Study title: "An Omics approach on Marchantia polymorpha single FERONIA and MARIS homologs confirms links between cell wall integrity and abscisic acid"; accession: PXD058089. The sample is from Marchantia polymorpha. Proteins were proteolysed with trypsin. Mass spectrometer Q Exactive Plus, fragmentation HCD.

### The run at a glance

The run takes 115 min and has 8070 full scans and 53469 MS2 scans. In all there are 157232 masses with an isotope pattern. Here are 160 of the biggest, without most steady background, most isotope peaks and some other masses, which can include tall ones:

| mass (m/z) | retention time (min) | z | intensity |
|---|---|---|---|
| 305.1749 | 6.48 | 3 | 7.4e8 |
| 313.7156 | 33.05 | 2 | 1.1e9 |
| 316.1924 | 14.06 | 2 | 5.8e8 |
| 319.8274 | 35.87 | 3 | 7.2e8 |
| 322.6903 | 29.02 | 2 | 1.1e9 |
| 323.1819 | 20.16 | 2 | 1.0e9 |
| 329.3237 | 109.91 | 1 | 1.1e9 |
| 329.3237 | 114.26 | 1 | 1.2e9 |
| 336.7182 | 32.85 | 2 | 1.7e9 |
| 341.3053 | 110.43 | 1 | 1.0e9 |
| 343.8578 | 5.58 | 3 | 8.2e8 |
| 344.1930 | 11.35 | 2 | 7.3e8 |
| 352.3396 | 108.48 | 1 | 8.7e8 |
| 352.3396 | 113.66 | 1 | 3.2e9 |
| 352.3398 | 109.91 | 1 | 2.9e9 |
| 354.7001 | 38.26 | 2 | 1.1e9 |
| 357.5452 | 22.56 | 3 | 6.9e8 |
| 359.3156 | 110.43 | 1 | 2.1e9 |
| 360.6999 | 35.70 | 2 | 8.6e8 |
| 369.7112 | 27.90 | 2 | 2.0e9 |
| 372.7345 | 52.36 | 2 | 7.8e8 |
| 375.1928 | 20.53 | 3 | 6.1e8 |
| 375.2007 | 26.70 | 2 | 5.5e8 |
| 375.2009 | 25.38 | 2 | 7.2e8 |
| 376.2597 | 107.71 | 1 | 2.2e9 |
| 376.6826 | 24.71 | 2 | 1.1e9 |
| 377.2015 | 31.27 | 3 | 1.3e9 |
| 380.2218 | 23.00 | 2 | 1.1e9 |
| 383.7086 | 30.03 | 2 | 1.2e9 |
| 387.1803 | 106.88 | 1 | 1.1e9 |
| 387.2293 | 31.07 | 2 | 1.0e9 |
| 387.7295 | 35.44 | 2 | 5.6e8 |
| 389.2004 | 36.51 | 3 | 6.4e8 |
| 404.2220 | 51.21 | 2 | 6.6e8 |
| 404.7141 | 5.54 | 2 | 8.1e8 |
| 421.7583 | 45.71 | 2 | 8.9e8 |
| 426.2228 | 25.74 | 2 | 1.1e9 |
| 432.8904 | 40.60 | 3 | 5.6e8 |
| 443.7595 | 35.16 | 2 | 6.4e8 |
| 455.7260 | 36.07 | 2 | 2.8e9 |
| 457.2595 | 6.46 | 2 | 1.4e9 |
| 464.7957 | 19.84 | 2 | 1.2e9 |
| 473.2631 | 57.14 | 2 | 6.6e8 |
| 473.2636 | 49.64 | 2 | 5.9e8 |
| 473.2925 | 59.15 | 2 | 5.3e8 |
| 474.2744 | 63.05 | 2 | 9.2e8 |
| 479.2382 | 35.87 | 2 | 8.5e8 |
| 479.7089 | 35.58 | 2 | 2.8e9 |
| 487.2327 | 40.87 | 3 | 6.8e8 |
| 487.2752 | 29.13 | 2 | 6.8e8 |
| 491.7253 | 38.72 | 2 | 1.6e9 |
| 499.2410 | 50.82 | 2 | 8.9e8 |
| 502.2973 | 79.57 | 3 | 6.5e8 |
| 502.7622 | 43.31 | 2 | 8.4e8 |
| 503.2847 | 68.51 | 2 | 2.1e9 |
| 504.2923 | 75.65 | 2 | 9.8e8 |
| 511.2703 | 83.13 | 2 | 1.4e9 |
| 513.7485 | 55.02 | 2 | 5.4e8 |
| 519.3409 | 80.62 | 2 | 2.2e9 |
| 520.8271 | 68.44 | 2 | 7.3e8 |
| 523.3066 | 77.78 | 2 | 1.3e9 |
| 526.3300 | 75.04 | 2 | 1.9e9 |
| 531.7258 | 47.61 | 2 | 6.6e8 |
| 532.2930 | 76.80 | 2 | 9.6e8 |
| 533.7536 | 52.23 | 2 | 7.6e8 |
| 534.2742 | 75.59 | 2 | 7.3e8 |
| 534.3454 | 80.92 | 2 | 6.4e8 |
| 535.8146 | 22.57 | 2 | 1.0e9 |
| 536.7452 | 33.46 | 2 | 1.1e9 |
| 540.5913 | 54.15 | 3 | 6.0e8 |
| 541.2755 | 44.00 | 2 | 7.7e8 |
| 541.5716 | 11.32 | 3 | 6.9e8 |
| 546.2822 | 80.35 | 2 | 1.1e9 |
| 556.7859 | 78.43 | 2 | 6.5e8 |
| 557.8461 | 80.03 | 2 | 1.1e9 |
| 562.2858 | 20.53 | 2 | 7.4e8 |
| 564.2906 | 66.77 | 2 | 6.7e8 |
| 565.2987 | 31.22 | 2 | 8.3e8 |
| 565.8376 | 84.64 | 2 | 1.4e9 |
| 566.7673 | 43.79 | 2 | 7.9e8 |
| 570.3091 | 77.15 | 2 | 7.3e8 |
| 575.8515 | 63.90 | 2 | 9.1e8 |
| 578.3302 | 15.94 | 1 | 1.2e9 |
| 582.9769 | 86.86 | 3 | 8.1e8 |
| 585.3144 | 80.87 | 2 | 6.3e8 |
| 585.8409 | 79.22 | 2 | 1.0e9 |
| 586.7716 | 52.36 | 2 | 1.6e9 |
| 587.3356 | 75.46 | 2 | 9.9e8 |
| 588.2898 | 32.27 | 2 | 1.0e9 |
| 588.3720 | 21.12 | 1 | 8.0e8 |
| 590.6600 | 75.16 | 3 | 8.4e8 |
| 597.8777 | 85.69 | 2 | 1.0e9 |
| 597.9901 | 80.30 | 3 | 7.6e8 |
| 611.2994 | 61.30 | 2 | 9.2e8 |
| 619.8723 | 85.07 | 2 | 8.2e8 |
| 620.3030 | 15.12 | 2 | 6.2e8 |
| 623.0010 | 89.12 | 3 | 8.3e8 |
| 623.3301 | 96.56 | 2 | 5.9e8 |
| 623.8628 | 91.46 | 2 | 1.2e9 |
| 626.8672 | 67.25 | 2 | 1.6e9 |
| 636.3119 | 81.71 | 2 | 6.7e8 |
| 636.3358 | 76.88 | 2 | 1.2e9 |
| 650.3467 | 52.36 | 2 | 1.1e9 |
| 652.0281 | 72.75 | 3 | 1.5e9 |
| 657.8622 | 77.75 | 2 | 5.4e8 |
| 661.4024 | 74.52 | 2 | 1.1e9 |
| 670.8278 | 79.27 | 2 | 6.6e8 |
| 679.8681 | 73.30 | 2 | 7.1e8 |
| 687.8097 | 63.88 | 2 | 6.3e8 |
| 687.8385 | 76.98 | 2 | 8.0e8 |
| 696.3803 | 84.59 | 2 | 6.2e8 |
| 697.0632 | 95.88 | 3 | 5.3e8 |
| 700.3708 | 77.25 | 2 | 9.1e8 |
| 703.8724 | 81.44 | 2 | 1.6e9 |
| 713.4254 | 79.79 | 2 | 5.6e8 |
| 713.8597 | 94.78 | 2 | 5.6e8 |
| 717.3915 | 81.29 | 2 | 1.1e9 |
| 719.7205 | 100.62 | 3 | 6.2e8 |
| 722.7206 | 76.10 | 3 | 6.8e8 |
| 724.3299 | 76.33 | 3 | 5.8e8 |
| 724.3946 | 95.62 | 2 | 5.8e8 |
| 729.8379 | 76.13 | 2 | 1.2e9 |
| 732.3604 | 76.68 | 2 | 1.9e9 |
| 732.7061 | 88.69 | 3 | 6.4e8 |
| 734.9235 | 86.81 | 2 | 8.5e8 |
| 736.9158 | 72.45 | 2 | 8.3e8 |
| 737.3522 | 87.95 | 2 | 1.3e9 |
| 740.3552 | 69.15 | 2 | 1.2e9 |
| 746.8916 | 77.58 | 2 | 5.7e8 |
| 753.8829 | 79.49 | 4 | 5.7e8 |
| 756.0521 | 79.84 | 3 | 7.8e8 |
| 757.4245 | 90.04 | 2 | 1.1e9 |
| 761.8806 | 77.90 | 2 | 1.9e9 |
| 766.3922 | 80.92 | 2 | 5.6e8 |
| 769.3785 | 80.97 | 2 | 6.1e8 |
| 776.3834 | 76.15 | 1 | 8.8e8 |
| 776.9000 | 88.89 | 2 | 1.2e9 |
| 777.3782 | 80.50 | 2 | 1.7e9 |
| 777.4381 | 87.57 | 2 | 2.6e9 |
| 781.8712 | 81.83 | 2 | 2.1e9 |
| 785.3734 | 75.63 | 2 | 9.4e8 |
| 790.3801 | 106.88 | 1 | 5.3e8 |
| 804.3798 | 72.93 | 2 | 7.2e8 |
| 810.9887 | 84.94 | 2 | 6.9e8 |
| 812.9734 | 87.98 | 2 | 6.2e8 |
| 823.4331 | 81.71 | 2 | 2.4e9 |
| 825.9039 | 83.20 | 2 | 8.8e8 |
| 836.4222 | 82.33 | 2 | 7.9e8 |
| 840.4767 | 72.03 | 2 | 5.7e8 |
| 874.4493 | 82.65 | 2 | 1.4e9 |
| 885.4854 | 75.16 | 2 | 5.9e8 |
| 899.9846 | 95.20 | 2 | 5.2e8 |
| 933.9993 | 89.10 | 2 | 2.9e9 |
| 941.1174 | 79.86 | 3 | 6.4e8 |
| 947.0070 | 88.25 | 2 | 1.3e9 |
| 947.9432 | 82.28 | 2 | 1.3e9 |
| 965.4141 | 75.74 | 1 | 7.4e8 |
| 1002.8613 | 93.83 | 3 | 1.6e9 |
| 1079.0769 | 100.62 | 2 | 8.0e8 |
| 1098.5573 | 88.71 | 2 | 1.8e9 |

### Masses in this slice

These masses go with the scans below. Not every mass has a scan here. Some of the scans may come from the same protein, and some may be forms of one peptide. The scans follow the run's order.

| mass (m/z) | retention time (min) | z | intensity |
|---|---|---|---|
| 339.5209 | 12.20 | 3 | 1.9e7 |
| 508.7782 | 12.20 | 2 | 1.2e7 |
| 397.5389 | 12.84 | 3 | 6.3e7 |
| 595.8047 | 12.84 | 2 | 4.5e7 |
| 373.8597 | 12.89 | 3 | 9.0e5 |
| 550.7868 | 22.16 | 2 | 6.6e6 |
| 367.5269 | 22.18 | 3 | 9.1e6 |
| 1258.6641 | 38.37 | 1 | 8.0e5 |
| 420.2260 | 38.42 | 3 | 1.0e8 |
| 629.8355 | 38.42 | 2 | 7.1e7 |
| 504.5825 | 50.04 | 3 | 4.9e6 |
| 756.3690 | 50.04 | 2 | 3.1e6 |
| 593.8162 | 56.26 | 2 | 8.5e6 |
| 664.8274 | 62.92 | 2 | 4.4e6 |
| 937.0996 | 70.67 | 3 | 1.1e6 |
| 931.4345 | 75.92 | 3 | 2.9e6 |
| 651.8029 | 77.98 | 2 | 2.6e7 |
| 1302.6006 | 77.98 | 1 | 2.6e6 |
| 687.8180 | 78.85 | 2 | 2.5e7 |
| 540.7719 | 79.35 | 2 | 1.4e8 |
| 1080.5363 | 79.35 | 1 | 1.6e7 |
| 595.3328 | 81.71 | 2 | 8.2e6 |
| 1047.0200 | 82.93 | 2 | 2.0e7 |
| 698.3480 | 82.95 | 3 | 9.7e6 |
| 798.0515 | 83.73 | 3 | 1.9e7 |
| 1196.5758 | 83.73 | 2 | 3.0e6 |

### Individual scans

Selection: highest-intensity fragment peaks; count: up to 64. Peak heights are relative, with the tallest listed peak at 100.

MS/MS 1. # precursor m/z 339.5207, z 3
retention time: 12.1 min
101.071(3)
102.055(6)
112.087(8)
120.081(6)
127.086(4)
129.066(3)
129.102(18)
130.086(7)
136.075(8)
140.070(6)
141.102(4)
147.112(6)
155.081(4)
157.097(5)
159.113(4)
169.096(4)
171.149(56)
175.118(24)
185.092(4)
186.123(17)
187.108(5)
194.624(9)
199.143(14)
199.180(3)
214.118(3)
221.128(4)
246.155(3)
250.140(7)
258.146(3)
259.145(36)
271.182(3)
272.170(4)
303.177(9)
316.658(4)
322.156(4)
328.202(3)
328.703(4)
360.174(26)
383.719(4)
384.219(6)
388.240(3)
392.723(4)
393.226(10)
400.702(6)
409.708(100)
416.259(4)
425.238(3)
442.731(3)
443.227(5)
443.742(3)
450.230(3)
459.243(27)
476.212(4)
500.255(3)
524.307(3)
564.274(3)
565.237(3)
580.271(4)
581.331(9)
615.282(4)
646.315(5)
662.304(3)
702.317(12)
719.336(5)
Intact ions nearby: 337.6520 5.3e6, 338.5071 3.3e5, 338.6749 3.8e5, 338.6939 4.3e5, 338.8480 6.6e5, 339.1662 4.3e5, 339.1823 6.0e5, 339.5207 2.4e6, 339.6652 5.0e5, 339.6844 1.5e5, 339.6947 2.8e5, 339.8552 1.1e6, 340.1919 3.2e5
Marked peaks:
102.055,E immonium
112.087,R-NH3 immonium
159.113,int. VS-CO
169.096,int. VS-H2O
171.149,a2
175.118,y1
187.108,int. VS
194.624,y3^2
199.143,b2
250.140,y4-H2O^2
259.145,y4^2
316.658,y5^2
360.174,y6^2
388.240,y3
400.702,y7-H2O^2
409.708,y7^2
459.243,y8^2
500.255,y4-NH3
615.282,y5-NH3
702.317,y6-NH3
719.336,y6
Leading candidate: VVVSDEGRR, 99%

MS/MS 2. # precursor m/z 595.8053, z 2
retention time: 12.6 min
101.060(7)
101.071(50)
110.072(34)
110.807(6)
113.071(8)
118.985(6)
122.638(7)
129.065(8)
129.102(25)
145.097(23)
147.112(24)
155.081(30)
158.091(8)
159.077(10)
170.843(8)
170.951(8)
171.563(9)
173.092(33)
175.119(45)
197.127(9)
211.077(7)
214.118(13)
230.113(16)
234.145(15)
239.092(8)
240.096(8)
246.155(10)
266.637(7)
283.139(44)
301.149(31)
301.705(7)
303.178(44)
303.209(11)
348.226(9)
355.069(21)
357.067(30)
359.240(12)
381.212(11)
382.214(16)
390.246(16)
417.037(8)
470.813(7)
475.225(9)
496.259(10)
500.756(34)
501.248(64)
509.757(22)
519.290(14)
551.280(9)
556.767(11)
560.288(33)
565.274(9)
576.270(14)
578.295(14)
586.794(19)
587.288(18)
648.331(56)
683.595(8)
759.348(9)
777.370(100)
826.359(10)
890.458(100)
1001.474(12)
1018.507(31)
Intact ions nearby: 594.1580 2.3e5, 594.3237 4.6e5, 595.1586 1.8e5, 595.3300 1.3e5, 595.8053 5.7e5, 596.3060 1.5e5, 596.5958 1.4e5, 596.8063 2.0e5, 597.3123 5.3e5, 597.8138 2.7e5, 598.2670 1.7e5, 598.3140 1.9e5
Marked peaks:
101.071,Q immonium
145.097,a2
155.081,b2-H2O
158.091,y1-NH3
173.092,b2
175.119,y1
230.113,int. TQ
283.139,b3-H2O
301.149,b3
303.209,y2
390.246,y3
500.756,y8-H2O^2
501.248,y8-NH3^2
509.757,y8^2
519.290,y4
551.280,y9-H2O^2
560.288,y9^2
586.794,p-H2O^2
587.288,p-NH3^2
648.331,y5
759.348,y6-H2O
777.370,y6
890.458,y7
1001.474,y8-NH3
1018.507,y8
Leading candidate: ATQLEEESKR, 99%

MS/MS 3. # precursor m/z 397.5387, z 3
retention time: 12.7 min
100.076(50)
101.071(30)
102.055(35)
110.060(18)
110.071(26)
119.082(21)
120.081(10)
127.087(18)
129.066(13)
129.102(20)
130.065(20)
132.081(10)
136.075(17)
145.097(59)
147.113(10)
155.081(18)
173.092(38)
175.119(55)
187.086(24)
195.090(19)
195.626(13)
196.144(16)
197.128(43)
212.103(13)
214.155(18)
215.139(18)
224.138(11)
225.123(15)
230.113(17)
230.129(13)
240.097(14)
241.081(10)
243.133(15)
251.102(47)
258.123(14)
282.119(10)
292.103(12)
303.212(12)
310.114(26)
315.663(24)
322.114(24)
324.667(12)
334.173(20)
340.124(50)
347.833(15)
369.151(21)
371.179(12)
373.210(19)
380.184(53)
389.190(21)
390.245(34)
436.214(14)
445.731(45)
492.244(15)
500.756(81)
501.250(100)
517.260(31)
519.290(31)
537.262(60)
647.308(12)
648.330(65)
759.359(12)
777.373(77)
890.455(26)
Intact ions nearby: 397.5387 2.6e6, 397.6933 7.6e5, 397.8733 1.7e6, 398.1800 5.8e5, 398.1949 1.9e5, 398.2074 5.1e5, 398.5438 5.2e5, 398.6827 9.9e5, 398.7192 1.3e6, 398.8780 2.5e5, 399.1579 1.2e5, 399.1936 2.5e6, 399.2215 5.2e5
The same neutral mass as scan 2, at another charge and at about the same time. The peaks in common include scan 2's b2, y1, y2, y3, y4, y5, y6 and y7.
Marked peaks:
101.071,Q immonium
102.055,E immonium
145.097,a2
155.081,b2-H2O
173.092,b2
175.119,y1
195.626,y3^2
212.103,int. TQ-H2O
215.139,int. LE-CO
225.123,int. LE-H2O
230.113,int. TQ
243.133,int. LE
303.212,y2
315.663,y5-H2O^2
324.667,y5^2
380.184,y6-H2O^2
389.190,y6^2
390.245,y3
445.731,y7^2
500.756,y8-H2O^2
501.250,y8-NH3^2
519.290,y4
648.330,y5
759.359,y6-H2O
777.373,y6
890.455,y7
Leading candidate: ATQLEEESKR, 99%

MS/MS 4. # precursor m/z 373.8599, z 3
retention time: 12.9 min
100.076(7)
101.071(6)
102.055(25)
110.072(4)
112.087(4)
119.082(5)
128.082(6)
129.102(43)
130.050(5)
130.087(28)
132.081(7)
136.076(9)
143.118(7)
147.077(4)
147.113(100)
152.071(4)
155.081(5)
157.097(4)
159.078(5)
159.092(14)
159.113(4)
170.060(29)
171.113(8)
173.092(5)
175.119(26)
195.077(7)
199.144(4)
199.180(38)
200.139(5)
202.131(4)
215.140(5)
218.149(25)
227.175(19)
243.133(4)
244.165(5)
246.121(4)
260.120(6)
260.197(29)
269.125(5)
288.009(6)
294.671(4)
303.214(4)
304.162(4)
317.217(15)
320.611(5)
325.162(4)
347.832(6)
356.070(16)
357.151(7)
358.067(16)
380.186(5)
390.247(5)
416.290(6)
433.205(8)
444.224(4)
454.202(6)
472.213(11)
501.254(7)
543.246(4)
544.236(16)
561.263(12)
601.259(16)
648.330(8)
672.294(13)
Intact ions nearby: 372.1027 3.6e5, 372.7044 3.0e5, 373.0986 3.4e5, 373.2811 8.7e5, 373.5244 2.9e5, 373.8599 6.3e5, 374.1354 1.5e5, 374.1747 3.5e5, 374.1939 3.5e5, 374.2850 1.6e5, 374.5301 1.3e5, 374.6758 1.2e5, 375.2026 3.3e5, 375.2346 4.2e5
Marked peaks:
101.071,Q immonium
102.055,E immonium
112.087,R-NH3 immonium
175.119,y1
303.214,y2
380.186,y6-H2O^2
390.247,y3
501.254,y8-NH3^2
648.330,y5
Leading candidate: TQLEEESKR, 45%

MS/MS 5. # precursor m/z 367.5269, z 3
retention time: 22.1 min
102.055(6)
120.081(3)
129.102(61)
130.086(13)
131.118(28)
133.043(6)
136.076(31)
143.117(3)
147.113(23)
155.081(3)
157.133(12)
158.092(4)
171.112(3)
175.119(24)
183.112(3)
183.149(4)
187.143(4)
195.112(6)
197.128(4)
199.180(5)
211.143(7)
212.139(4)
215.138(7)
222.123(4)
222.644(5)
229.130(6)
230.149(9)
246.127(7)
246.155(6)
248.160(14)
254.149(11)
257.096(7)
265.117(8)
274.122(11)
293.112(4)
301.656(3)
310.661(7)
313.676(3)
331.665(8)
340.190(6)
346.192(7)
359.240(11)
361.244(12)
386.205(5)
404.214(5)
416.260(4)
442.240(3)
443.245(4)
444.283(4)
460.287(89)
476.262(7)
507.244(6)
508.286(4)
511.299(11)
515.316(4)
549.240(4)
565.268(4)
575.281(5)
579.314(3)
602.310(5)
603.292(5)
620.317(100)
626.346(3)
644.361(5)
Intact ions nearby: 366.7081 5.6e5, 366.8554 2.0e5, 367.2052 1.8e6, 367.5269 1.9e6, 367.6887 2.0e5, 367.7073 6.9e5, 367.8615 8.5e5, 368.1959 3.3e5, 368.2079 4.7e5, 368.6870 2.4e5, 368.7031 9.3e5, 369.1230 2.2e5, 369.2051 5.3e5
Marked peaks:
102.055,E immonium
129.102,y1-H2O
130.086,y1-NH3
136.076,Y immonium
147.113,y1
212.139,b2-H2O
230.149,b2
246.127,y4-NH3^2
248.160,y2
346.192,p-CH4SO^3
361.244,y3
444.283,y4-CH4SO
515.316,y5-CH4SO
575.281,b5-H2O
579.314,y5
644.361,y6-CH4SO
Leading candidate: TKYEAM(ox)LTK, 99%

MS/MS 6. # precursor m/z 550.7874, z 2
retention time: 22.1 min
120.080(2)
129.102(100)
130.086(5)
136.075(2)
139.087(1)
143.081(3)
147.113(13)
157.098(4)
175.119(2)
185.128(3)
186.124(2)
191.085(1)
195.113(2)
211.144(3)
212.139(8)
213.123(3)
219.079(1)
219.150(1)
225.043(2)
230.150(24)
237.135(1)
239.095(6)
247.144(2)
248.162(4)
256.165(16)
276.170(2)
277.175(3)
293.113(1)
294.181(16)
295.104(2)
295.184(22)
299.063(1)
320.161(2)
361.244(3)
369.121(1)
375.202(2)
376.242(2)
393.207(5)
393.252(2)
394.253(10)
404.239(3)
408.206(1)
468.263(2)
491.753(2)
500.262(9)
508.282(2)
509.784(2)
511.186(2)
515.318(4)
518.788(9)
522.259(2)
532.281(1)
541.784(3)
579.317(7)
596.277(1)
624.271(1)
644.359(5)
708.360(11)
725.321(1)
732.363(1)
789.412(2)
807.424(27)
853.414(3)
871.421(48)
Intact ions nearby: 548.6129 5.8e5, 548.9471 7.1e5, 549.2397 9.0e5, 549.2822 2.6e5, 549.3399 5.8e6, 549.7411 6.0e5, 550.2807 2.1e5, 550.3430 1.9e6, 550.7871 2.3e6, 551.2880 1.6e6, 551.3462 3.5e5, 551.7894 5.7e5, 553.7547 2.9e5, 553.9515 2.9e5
The same neutral mass as scan 5, in a different charge state and at about the same time. Recurring here: that scan's b2, y1, y2, y3 and y5.
Marked peaks:
129.102,y1-H2O
130.086,y1-NH3
136.075,Y immonium
147.113,y1
212.139,b2-H2O
213.123,b2-NH3
230.150,b2
248.162,y2
361.244,y3
375.202,b3-H2O
468.263,y8-CH4SO^2
491.753,y8-NH3^2
500.262,y8^2
508.282,y4
511.186,int. YEAM(ox)
515.318,y5-CH4SO
518.788,p-CH4SO^2
522.259,b4
541.784,p-H2O^2
579.317,y5
644.359,y6-CH4SO
708.360,y6
789.412,b7-CH4SO
807.424,y7-CH4SO
853.414,b7
871.421,y7
Leading candidate: TKYEAM(ox)LTK, 99%

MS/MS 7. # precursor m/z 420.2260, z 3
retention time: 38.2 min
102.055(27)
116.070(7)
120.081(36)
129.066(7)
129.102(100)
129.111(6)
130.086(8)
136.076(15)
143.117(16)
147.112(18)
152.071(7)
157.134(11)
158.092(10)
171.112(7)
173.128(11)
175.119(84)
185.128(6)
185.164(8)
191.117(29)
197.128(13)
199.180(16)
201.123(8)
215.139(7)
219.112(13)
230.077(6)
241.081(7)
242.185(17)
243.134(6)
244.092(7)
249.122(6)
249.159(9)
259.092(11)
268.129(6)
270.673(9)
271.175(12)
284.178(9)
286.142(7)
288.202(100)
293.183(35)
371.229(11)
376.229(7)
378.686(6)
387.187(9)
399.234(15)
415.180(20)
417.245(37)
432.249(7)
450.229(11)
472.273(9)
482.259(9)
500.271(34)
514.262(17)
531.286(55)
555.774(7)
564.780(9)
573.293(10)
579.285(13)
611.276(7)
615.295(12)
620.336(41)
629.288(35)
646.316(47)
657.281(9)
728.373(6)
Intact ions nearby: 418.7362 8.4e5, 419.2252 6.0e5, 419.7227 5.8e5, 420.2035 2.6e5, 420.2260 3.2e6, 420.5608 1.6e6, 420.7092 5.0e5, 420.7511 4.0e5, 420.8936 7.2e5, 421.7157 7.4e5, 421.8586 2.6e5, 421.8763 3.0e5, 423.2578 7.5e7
Marked peaks:
102.055,E immonium
158.092,y1-NH3
175.119,y1
215.139,int. EI-CO
230.077,int. DN
241.081,int. EE-H2O
242.185,b2
243.134,int. EI
244.092,int. NE
259.092,int. EE
271.175,y2-NH3
288.202,y2
371.229,b3
387.187,int. KEE
399.234,y3-H2O
417.245,y3
472.273,a4
482.259,b4-H2O
500.271,b4
514.262,y4-NH3
531.286,y4
564.780,y9-NH3^2
573.293,y9^2
629.288,y5-NH3
646.316,y5
Leading candidate: LKEEIDNEIR, 99%

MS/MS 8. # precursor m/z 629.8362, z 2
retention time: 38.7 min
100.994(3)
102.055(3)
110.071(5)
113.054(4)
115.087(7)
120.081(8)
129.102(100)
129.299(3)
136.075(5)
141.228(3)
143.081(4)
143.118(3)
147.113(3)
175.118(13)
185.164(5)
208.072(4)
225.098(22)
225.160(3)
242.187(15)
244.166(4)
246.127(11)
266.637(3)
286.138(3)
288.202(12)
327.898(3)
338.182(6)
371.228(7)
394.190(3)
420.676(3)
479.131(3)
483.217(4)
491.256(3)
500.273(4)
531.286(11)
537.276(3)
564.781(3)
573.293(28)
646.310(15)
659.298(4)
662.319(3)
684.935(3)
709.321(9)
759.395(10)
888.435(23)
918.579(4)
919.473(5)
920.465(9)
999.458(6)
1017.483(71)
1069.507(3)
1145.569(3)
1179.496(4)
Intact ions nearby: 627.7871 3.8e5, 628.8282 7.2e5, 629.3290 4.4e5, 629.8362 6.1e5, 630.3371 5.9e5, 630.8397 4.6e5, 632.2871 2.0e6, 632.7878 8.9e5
Same neutral mass as scan 7, at another charge. The peaks in common include that scan's b2, b3, b4, y1, y2, y4, y5 and y9^2.
Marked peaks:
102.055,E immonium
175.118,y1
225.160,b2-NH3
242.187,b2
288.202,y2
371.228,b3
500.273,b4
531.286,y4
564.781,y9-NH3^2
573.293,y9^2
646.310,y5
759.395,y6
888.435,y7
999.458,y8-H2O
1017.483,y8
1145.569,y9
Leading candidate: LKEEIDNEIR, 99%

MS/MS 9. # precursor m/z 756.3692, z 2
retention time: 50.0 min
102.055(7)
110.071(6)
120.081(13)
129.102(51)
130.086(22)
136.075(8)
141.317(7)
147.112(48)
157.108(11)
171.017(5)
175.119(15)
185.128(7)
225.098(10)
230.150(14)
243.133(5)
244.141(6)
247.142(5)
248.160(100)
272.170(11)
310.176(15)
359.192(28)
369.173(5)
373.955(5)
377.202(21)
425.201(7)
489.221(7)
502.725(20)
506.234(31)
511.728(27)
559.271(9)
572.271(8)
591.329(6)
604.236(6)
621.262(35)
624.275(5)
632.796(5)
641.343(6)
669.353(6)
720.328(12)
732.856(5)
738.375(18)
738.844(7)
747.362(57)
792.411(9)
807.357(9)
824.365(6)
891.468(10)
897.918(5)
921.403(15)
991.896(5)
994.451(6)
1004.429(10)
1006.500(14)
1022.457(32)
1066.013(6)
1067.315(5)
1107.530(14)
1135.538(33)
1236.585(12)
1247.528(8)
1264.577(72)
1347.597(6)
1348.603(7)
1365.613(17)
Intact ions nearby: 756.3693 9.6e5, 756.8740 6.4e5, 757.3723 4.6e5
Marked peaks:
102.055,E immonium
120.081,F immonium
129.102,y1-H2O
130.086,y1-NH3
147.112,y1
230.150,y2-H2O
243.133,int. LE
244.141,b2
248.160,y2
359.192,y3-H2O
377.202,y3
502.725,b9-H2O^2
506.234,b4
511.728,b9^2
559.271,b10-H2O^2
591.329,y5
604.236,b5-NH3
621.262,b5
624.275,b11-NH3^2
632.796,b11^2
720.328,b6
747.362,p-H2O^2
792.411,y7
807.357,b7
891.468,y8
921.403,b8
994.451,a9
1004.429,b9-H2O
1006.500,y9
1022.457,b9
1135.538,b10
1236.585,a11
1264.577,b11
1347.597,b12-H2O
1348.603,b12-NH3
1365.613,b12
Leading candidate: RSFDDVSNTLETK, 99%

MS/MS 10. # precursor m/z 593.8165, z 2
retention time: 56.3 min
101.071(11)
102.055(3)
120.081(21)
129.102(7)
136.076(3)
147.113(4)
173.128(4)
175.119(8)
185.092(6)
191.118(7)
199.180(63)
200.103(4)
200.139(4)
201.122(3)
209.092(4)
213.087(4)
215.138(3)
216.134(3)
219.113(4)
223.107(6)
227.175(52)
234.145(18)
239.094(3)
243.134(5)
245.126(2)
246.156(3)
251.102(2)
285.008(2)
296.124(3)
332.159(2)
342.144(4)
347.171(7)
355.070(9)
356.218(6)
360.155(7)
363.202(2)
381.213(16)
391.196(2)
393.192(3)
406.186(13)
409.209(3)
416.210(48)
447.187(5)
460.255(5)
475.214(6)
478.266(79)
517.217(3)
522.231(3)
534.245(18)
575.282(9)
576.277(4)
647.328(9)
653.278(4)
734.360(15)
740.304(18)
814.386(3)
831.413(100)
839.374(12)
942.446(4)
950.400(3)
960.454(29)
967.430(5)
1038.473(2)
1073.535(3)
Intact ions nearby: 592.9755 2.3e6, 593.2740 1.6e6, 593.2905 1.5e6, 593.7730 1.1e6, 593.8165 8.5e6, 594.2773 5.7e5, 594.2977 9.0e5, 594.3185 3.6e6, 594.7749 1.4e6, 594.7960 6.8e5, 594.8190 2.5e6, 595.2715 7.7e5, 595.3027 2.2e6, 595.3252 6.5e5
Marked peaks:
101.071,Q immonium
102.055,E immonium
173.128,int. SL-CO
175.119,y1
185.092,int. PS
199.180,a2
201.122,int. SL
215.138,int. LE-CO
227.175,b2
243.134,int. LE
246.156,y2
356.218,b3
406.186,y3
416.210,y7^2
517.217,y4-NH3
534.245,y4
647.328,y5
734.360,y6
814.386,y7-NH3
831.413,y7
942.446,y8-H2O
960.454,y8
1073.535,y9
Leading candidate: LLEPSLQC(cam)AR, 99%

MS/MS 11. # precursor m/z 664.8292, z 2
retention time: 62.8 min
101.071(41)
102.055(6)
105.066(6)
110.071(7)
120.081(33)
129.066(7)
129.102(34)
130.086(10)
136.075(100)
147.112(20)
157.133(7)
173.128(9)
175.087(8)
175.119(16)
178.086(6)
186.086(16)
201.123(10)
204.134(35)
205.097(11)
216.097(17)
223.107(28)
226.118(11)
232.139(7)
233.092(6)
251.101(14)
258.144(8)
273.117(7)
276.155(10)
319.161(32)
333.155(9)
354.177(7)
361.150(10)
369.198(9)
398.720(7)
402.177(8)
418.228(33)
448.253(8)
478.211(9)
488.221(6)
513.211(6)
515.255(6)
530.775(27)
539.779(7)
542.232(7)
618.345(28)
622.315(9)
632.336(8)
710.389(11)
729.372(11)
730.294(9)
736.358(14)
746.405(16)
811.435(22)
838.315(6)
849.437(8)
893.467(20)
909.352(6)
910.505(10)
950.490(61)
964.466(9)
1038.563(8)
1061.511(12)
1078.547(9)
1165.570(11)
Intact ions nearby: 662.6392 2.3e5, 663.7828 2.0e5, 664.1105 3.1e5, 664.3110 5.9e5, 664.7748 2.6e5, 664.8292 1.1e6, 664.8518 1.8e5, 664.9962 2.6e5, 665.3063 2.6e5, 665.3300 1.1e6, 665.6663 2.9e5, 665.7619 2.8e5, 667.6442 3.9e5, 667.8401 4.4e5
Marked peaks:
101.071,Q immonium
120.081,F immonium
129.102,y1-H2O
130.086,y1-NH3
136.075,Y immonium
147.112,y1
173.128,int. SI-CO
186.086,int. QG
201.123,int. SI
204.134,y2
205.097,int. GF
216.097,int. SQ
223.107,a2
233.092,b2-H2O
251.101,b2
273.117,int. SQG
319.161,y3
333.155,int. QGF
361.150,b3-H2O
418.228,y4
530.775,y10-H2O^2
539.779,y10^2
618.345,y6
729.372,y7-NH3
746.405,y7
893.467,y8
950.490,y9
1061.511,y10-NH3
1078.547,y10
1165.570,y11
Leading candidate: YSQGFQSIVDGK, 99%
Probable second peptide in the scan: DDKQDQPQQVTDLLHGR/3 at m/z 665.00, with y1 175.119, y2 232.139, y3 369.198, y6 710.389, b6 730.294, y7 811.435, y8 910.505, y9 1038.563

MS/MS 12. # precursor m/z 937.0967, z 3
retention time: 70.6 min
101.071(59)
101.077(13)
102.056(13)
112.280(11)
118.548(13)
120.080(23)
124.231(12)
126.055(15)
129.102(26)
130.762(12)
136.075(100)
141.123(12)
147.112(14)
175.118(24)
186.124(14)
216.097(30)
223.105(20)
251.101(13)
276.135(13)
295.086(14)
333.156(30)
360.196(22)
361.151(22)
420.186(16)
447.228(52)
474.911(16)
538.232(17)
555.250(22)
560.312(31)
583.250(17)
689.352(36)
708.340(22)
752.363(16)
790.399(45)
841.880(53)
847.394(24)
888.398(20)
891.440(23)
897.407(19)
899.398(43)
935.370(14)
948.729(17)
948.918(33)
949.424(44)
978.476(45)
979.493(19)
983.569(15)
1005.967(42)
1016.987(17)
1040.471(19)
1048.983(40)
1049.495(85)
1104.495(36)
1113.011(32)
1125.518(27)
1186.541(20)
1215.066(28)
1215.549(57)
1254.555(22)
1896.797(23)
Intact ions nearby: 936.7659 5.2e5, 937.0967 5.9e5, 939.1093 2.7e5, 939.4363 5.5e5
Marked peaks:
101.071,Q immonium
102.056,E immonium
120.080,F immonium
136.075,Y immonium
175.118,y1
216.097,int. SQ
223.105,a2
251.101,b2
333.156,int. QGF
360.196,y4
361.151,b3-H2O
420.186,int. SQGF
447.228,y5
555.250,a5
560.312,y6
583.250,b5
689.352,y7
790.399,y8
841.880,b15^2
891.440,y9
899.398,y17^2
948.918,y18^2
949.424,y18^2 M+1
978.476,y10
1016.987,y20-CH4SO^2
1040.471,y20-NH3^2
1048.983,y20^2
1104.495,y21-NH3^2
1113.011,y21^2
1125.518,b10
1186.541,y22^2
1215.066,y23^2
1215.549,b22-H2O^2
1254.555,y12
Leading candidate: YSQGFQSIVDGKNEEM(ox)STTELSGGAR with an M+2 precursor, 98%

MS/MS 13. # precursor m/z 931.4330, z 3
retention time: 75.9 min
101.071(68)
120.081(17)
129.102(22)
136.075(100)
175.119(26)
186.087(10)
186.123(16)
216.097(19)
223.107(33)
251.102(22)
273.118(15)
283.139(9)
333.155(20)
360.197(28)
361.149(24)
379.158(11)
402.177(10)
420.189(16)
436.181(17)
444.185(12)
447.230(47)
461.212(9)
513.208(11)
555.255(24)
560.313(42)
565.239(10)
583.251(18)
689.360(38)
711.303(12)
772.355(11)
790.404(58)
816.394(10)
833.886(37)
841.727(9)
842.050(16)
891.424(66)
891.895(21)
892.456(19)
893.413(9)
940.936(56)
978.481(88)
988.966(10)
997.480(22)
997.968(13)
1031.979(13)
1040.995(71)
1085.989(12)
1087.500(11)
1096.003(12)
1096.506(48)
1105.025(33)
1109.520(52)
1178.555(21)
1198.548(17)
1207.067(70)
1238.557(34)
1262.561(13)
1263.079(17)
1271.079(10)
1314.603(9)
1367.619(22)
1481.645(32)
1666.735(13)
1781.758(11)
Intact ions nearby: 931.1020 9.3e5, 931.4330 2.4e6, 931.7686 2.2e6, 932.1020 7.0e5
Marked peaks:
101.071,Q immonium
120.081,F immonium
136.075,Y immonium
175.119,y1
186.087,int. QG
186.123,int. GK
216.097,int. SQ
223.107,a2
251.102,b2
273.118,int. SQG
333.155,int. QGF
360.197,y4
361.149,b3-H2O
379.158,b3
420.189,int. SQGF
436.181,b4
447.230,y5
461.212,int. QGFQ
555.255,a5
560.313,y6
565.239,b5-H2O
583.251,b5
689.360,y7
711.303,b6
790.404,y8
833.886,y16^2
893.413,b8-H2O
940.936,y18^2
978.481,y10
988.966,y19-NH3^2
997.480,y19^2
1031.979,y20-H2O^2
1040.995,y20^2
1096.003,y21-H2O^2
1096.506,y21-NH3^2
1105.025,y21^2
1109.520,y11
1178.555,y22^2
1198.548,y23-NH3^2
1207.067,y23^2
1238.557,y12
1271.079,y24^2
1314.603,y25^2
1367.619,y13
1481.645,y14
Leading candidate: YSQGFQSIVDGKNEEMSTTELSGGAR with an M+1 precursor, 99%

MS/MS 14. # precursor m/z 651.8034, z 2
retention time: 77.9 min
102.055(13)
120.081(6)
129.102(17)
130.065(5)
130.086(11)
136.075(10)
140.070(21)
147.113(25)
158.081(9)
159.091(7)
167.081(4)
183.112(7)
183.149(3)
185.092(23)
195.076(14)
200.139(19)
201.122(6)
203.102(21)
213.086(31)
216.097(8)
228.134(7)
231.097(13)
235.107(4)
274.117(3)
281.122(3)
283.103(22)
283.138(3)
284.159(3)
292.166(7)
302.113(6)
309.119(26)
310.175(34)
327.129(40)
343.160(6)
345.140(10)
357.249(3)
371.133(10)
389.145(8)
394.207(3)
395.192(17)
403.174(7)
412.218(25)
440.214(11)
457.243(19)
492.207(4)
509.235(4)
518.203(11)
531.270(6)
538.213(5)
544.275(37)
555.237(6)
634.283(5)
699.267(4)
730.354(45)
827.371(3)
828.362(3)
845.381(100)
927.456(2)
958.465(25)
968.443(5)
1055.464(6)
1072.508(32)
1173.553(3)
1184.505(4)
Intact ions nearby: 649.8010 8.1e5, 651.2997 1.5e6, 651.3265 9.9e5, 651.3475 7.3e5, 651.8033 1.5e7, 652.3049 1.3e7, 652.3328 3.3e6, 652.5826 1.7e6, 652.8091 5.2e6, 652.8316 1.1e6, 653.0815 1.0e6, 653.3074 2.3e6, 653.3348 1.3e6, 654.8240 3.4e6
Marked peaks:
102.055,a1
120.081,F immonium
129.102,y1-H2O
130.086,y1-NH3
136.075,Y immonium
147.113,y1
159.091,W immonium
200.139,int. NI-CO
203.102,a2
213.086,b2-H2O
216.097,int. TN
228.134,int. NI
231.097,b2
235.107,int. SF
274.117,int. WS
292.166,y2-H2O
302.113,int. DW
310.175,y2
327.129,b3-H2O
343.160,int. NID
345.140,b3
371.133,int. DWS-H2O
389.145,int. DWS
440.214,b4-H2O
457.243,y3
544.275,y4
555.237,b5-H2O
730.354,y5
827.371,y6-H2O
845.381,y6
958.465,y7
1072.508,y8
1173.553,y9
Leading candidate: ETNIDWSFYK, 99%

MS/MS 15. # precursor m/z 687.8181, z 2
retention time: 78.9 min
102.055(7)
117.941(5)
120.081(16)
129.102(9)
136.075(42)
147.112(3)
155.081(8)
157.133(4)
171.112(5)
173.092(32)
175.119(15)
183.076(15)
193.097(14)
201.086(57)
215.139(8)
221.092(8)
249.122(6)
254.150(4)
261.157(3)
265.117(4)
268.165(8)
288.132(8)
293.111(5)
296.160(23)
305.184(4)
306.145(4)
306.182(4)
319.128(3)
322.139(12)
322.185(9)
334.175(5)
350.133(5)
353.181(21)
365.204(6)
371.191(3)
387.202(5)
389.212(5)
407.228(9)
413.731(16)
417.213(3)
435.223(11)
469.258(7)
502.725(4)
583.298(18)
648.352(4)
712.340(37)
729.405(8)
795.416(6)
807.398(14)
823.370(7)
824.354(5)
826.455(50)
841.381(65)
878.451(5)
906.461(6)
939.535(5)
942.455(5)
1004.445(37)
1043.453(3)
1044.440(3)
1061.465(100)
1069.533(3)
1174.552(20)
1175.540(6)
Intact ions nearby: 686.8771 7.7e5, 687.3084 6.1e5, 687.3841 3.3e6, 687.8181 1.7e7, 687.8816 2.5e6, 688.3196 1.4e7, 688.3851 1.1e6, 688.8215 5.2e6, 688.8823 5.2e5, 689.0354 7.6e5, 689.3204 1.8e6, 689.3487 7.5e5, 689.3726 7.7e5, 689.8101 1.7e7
Marked peaks:
102.055,a1
120.081,F immonium
136.075,Y immonium
171.112,int. LG
173.092,a2
175.119,y1
183.076,b2-H2O
193.097,int. GY-CO
201.086,b2
221.092,int. GY
265.117,int. YE-CO
293.111,int. YE
296.160,b3-H2O
322.185,y2
334.175,int. LGY
350.133,int. GYE
353.181,b4-H2O
371.191,b4
469.258,y3
502.725,y7^2
583.298,y4
712.340,y5
823.370,y6-H2O
824.354,y6-NH3
841.381,y6
1004.445,y7
1043.453,y8-H2O
1044.440,y8-NH3
1061.465,y8
1174.552,y9
Leading candidate: EALGYEENFFR, 99%
Probable second peptide in the scan: GTFYVGFVDGANK/2 at m/z 687.84, with y1 147.112, y2 261.157, b3 306.145, y4 389.212, y8 807.398, y9 906.461, y10 1069.533

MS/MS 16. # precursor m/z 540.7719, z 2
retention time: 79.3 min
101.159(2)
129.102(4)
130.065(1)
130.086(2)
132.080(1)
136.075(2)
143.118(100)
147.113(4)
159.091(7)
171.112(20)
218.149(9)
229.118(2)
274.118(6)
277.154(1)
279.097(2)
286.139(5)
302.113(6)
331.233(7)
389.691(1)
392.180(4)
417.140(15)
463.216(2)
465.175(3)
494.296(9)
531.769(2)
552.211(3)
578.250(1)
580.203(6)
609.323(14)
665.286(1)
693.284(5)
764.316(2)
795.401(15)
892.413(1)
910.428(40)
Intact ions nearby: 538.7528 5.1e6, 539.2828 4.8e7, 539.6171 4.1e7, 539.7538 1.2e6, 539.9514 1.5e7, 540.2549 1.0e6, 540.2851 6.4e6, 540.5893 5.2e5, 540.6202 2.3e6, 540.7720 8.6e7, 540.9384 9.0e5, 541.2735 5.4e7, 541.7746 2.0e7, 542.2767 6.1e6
Marked peaks:
129.102,y1-H2O
130.086,y1-NH3
136.075,Y immonium
143.118,a2
147.113,y1
159.091,W immonium
171.112,b2
218.149,y2
229.118,int. ID
274.118,int. DW-CO
277.154,int. YL
279.097,int. DY
286.139,b3
302.113,int. DW
331.233,y3
389.691,y6-NH3^2
392.180,int. DYL
417.140,int. DWD
463.216,int. DYLA
465.175,int. WDY
494.296,y4
531.769,p-H2O^2
580.203,int. DWDY
609.323,y5
795.401,y6
892.413,y7-H2O
910.428,y7
Leading candidate: GIDWDYLAK, 99%

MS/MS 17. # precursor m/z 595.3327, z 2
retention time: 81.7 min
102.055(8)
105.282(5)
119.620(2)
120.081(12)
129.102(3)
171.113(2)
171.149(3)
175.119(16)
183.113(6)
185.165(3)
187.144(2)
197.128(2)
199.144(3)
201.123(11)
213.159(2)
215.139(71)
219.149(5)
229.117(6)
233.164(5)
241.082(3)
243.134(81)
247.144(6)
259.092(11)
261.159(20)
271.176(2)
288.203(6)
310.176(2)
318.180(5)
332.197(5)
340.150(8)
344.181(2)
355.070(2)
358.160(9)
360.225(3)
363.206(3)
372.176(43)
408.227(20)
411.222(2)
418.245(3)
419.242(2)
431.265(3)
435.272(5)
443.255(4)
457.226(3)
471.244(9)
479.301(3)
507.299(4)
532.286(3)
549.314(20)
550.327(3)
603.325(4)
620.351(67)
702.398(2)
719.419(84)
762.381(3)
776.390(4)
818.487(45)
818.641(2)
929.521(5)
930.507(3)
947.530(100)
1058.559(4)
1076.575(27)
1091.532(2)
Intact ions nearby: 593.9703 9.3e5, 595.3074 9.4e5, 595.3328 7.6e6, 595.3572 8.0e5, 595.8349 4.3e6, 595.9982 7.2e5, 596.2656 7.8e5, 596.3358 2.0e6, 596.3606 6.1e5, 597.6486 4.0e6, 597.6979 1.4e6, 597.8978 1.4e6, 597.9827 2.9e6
Marked peaks:
102.055,E immonium
120.081,F immonium
171.113,int. VA
171.149,int. VV-CO
175.119,y1
199.144,int. VV
201.123,int. EV-CO
215.139,a2
229.117,int. EV
233.164,int. FL-CO
241.082,int. EE-H2O
243.134,b2
259.092,int. EE
261.159,int. FL
271.176,y2-NH3
288.203,y2
340.150,int. EEV-H2O
344.181,a3
358.160,int. EEV
372.176,b3
418.245,y3-NH3
435.272,y3
457.226,int. EEVV
471.244,b4
532.286,y4-NH3
549.314,y4
603.325,y5-NH3
620.351,y5
702.398,y6-NH3
719.419,y6
818.487,y7
929.521,y8-H2O
930.507,y8-NH3
947.530,y8
1058.559,y9-H2O
1076.575,y9
Leading candidate: IEEVVANFLR, 99%

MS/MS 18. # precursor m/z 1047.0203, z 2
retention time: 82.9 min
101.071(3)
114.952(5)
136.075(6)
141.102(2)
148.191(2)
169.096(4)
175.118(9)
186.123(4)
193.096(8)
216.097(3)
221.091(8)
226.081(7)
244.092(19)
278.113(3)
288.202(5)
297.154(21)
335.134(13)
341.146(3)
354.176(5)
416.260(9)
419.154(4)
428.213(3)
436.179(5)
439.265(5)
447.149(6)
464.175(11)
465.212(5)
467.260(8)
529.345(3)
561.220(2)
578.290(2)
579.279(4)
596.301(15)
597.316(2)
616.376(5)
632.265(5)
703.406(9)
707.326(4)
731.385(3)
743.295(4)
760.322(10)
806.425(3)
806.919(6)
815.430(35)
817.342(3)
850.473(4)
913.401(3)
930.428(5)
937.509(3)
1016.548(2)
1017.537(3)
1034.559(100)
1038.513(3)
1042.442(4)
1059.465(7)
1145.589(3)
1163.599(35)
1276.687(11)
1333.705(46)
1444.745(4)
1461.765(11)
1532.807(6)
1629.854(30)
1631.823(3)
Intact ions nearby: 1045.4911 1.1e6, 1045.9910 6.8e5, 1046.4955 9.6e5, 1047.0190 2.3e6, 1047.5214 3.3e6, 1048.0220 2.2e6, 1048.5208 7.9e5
Marked peaks:
101.071,Q immonium
136.075,Y immonium
141.102,int. PA-CO
169.096,int. PA
175.118,y1
193.096,a2
216.097,int. NE-CO
221.091,b2
226.081,int. NE-H2O
244.092,int. NE
278.113,int. YN
288.202,y2
297.154,int. PAQ
335.134,b3
341.146,int. NEP
354.176,int. PAQG
416.260,y3
428.213,int. QGLE
436.179,a4
447.149,b4-NH3
464.175,b4
467.260,int. PAQGL
529.345,y4
596.301,int. PAQGLE
616.376,y5
632.265,b6
703.406,y6
731.385,y13^2
743.295,b7-NH3
760.322,b7
806.425,y15-H2O^2
806.919,y15-NH3^2
815.430,y15^2
817.342,b8
850.473,y7
913.401,b9-NH3
930.428,b9
937.509,y8
1016.548,y9-H2O
1017.537,y9-NH3
1034.559,y9
1042.442,b10-NH3
1059.465,b10
1145.589,y10-H2O
1163.599,y10
1276.687,y11
1333.705,y12
1444.745,y13-NH3
1461.765,y13
1532.807,y14
1629.854,y15
Leading candidate: GYNEPAQGLEPSFSSIQLR, 99%

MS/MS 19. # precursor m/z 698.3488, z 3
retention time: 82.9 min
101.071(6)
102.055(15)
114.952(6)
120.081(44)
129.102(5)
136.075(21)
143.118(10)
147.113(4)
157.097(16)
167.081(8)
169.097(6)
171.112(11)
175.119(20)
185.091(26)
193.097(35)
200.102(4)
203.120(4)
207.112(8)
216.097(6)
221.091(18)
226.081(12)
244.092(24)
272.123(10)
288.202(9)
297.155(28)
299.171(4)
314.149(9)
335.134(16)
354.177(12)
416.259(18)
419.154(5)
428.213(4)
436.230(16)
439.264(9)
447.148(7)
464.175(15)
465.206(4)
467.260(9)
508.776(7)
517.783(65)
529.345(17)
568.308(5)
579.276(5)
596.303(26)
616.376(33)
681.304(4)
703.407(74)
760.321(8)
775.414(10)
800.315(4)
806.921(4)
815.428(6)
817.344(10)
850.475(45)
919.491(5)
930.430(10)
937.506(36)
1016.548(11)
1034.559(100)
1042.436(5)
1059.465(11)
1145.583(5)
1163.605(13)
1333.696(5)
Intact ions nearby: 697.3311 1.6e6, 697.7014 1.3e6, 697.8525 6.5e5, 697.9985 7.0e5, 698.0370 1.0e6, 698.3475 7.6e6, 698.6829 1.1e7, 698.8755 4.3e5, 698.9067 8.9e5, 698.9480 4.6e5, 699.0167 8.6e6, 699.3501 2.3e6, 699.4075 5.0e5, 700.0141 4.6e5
Same neutral mass as scan 18, at another charge and at about the same time. The peaks in common include scan 18's y5, y6, y7, y8, y9, y10, y12 and y15^2.
Marked peaks:
101.071,Q immonium
102.055,E immonium
120.081,F immonium
136.075,Y immonium
143.118,int. GL-CO
157.097,int. PS-CO
167.081,int. PS-H2O
169.097,int. PA
171.112,int. GL
175.119,y1
185.091,int. PS
193.097,a2
200.102,int. AQ
216.097,int. NE-CO
221.091,b2
226.081,int. NE-H2O
244.092,int. NE
288.202,y2
297.155,int. PAQ
299.171,int. QGL
335.134,b3
354.177,int. PAQG
416.259,y3
428.213,int. QGLE
447.148,b4-NH3
464.175,b4
467.260,int. PAQGL
508.776,y9-H2O^2
517.783,y9^2
529.345,y4
596.303,int. PAQGLE
616.376,y5
703.407,y6
760.321,b7
800.315,b8-NH3
806.921,y15-NH3^2
815.428,y15^2
817.344,b8
850.475,y7
919.491,y8-H2O
930.430,b9
937.506,y8
1016.548,y9-H2O
1034.559,y9
1042.436,b10-NH3
1059.465,b10
1145.583,y10-H2O
1163.605,y10
1333.696,y12
Leading candidate: GYNEPAQGLEPSFSSIQLR, 99%

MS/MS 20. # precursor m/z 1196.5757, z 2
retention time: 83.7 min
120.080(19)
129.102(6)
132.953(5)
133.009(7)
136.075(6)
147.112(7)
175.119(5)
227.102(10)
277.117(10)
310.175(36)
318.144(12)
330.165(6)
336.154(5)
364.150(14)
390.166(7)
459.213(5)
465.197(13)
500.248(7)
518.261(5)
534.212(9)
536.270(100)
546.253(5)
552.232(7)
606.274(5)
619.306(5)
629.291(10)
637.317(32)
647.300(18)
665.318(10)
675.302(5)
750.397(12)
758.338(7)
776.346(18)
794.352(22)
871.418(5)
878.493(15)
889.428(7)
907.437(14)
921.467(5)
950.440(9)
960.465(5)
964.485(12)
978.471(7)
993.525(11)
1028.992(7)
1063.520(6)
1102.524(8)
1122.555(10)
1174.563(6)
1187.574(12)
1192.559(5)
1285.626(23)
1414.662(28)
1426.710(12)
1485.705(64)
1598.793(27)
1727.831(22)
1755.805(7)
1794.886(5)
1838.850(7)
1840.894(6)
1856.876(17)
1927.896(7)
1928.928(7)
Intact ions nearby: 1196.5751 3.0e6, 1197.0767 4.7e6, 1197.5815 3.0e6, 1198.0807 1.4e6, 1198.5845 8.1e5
Marked peaks:
120.080,F immonium
129.102,y1-H2O
136.075,Y immonium
147.112,y1
227.102,int. PE
277.117,int. FE
310.175,y2
318.144,b3-H2O
330.165,int. ESL
336.154,b3
364.150,int. SFE
390.166,int. PEY
465.197,b4
518.261,y4-H2O
534.212,b5-H2O
536.270,y4
552.232,b5
619.306,y5-H2O
637.317,y5
647.300,b6-H2O
665.318,b6
750.397,y6
776.346,b7-H2O
794.352,b7
878.493,y7
889.428,b8-H2O
907.437,b8
960.465,b9-H2O
964.485,y16^2
978.471,b9
993.525,y8
1028.992,y17^2
1102.524,y18^2
1122.555,y9
1187.574,p-H2O^2
1285.626,y10
1414.662,y11
1485.705,y12
1598.793,y13
1727.831,y14
1755.805,b15
1838.850,b16-H2O
1840.894,y15
1856.876,b16
Leading candidate: TSFESLEIAEYEDKLTPEYK, 99%

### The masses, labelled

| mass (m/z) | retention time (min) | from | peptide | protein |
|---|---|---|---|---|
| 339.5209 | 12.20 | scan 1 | VVVSDEGRR | Zn-dependent PLC domain-containing protein (A0A176WK08) |
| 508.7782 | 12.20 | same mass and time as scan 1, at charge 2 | VVVSDEGRR | Zn-dependent PLC domain-containing protein (A0A176WK08) |
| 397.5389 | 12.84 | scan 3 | ATQLEEESKR | Zn-dependent PLC domain-containing protein (A0A176WK08) |
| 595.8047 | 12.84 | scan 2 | ATQLEEESKR | Zn-dependent PLC domain-containing protein (A0A176WK08) |
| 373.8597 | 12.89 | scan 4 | TQLEEESKR (only a guess) | Zn-dependent PLC domain-containing protein (A0A176WK08), if the peptide is right |
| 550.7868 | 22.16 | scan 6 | TKYEAM(ox)LTK | Zn-dependent PLC domain-containing protein (A0A176WK08) |
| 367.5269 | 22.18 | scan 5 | TKYEAM(ox)LTK | Zn-dependent PLC domain-containing protein (A0A176WK08) |
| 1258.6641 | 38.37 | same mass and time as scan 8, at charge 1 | LKEEIDNEIR | Zn-dependent PLC domain-containing protein (A0A176WK08) |
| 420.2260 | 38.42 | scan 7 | LKEEIDNEIR | Zn-dependent PLC domain-containing protein (A0A176WK08) |
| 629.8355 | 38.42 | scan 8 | LKEEIDNEIR | Zn-dependent PLC domain-containing protein (A0A176WK08) |
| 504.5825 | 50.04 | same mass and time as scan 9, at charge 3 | RSFDDVSNTLETK | Zn-dependent PLC domain-containing protein (A0A176WK08) |
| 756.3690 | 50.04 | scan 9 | RSFDDVSNTLETK | Zn-dependent PLC domain-containing protein (A0A176WK08) |
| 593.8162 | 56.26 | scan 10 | LLEPSLQC(cam)AR | DRP3 |
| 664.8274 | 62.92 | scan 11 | YSQGFQSIVDGK | DRP3 |
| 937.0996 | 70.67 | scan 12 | YSQGFQSIVDGKNEEM(ox)STTELSGGAR with an M+2 precursor | DRP3 |
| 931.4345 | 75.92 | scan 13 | YSQGFQSIVDGKNEEMSTTELSGGAR with an M+1 precursor | DRP3 |
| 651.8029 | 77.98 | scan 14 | ETNIDWSFYK | Zn-dependent PLC domain-containing protein (A0A176WK08) |
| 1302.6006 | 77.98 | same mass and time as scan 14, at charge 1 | ETNIDWSFYK | Zn-dependent PLC domain-containing protein (A0A176WK08) |
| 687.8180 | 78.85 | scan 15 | EALGYEENFFR | DRP3 |
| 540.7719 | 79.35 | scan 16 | GIDWDYLAK | Zn-dependent PLC domain-containing protein (A0A176WK08) |
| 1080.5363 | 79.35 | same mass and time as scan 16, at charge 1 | GIDWDYLAK | Zn-dependent PLC domain-containing protein (A0A176WK08) |
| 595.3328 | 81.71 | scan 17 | IEEVVANFLR | DRP3 |
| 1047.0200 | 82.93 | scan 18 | GYNEPAQGLEPSFSSIQLR | DRP3 |
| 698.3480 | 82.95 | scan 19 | GYNEPAQGLEPSFSSIQLR | DRP3 |
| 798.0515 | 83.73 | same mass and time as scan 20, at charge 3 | TSFESLEIAEYEDKLTPEYK | Zn-dependent PLC domain-containing protein (A0A176WK08) |
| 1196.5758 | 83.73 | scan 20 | TSFESLEIAEYEDKLTPEYK | Zn-dependent PLC domain-containing protein (A0A176WK08) |

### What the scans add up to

- Scans 1, 2, 3, 5, 6, 7, 8, 9, 14, 16 and 20: 8 peptides of Zn-dependent PLC domain-containing protein (AXG93_3242s1490, A0A176WK08). These scans cover residues 15-32, 39-51, 56-65, 78-116 and 150-159 of its 164 residues. Scan 4 may belong here too.
- Scans 10, 11, 12, 13, 15, 17, 18 and 19: 6 peptides of Dynamin-related protein3 (DRP3, A0A1V1FSE1). These scans cover residues 290-300, 375-400, 459-468, 496-505 and 648-666 of its 774 residues.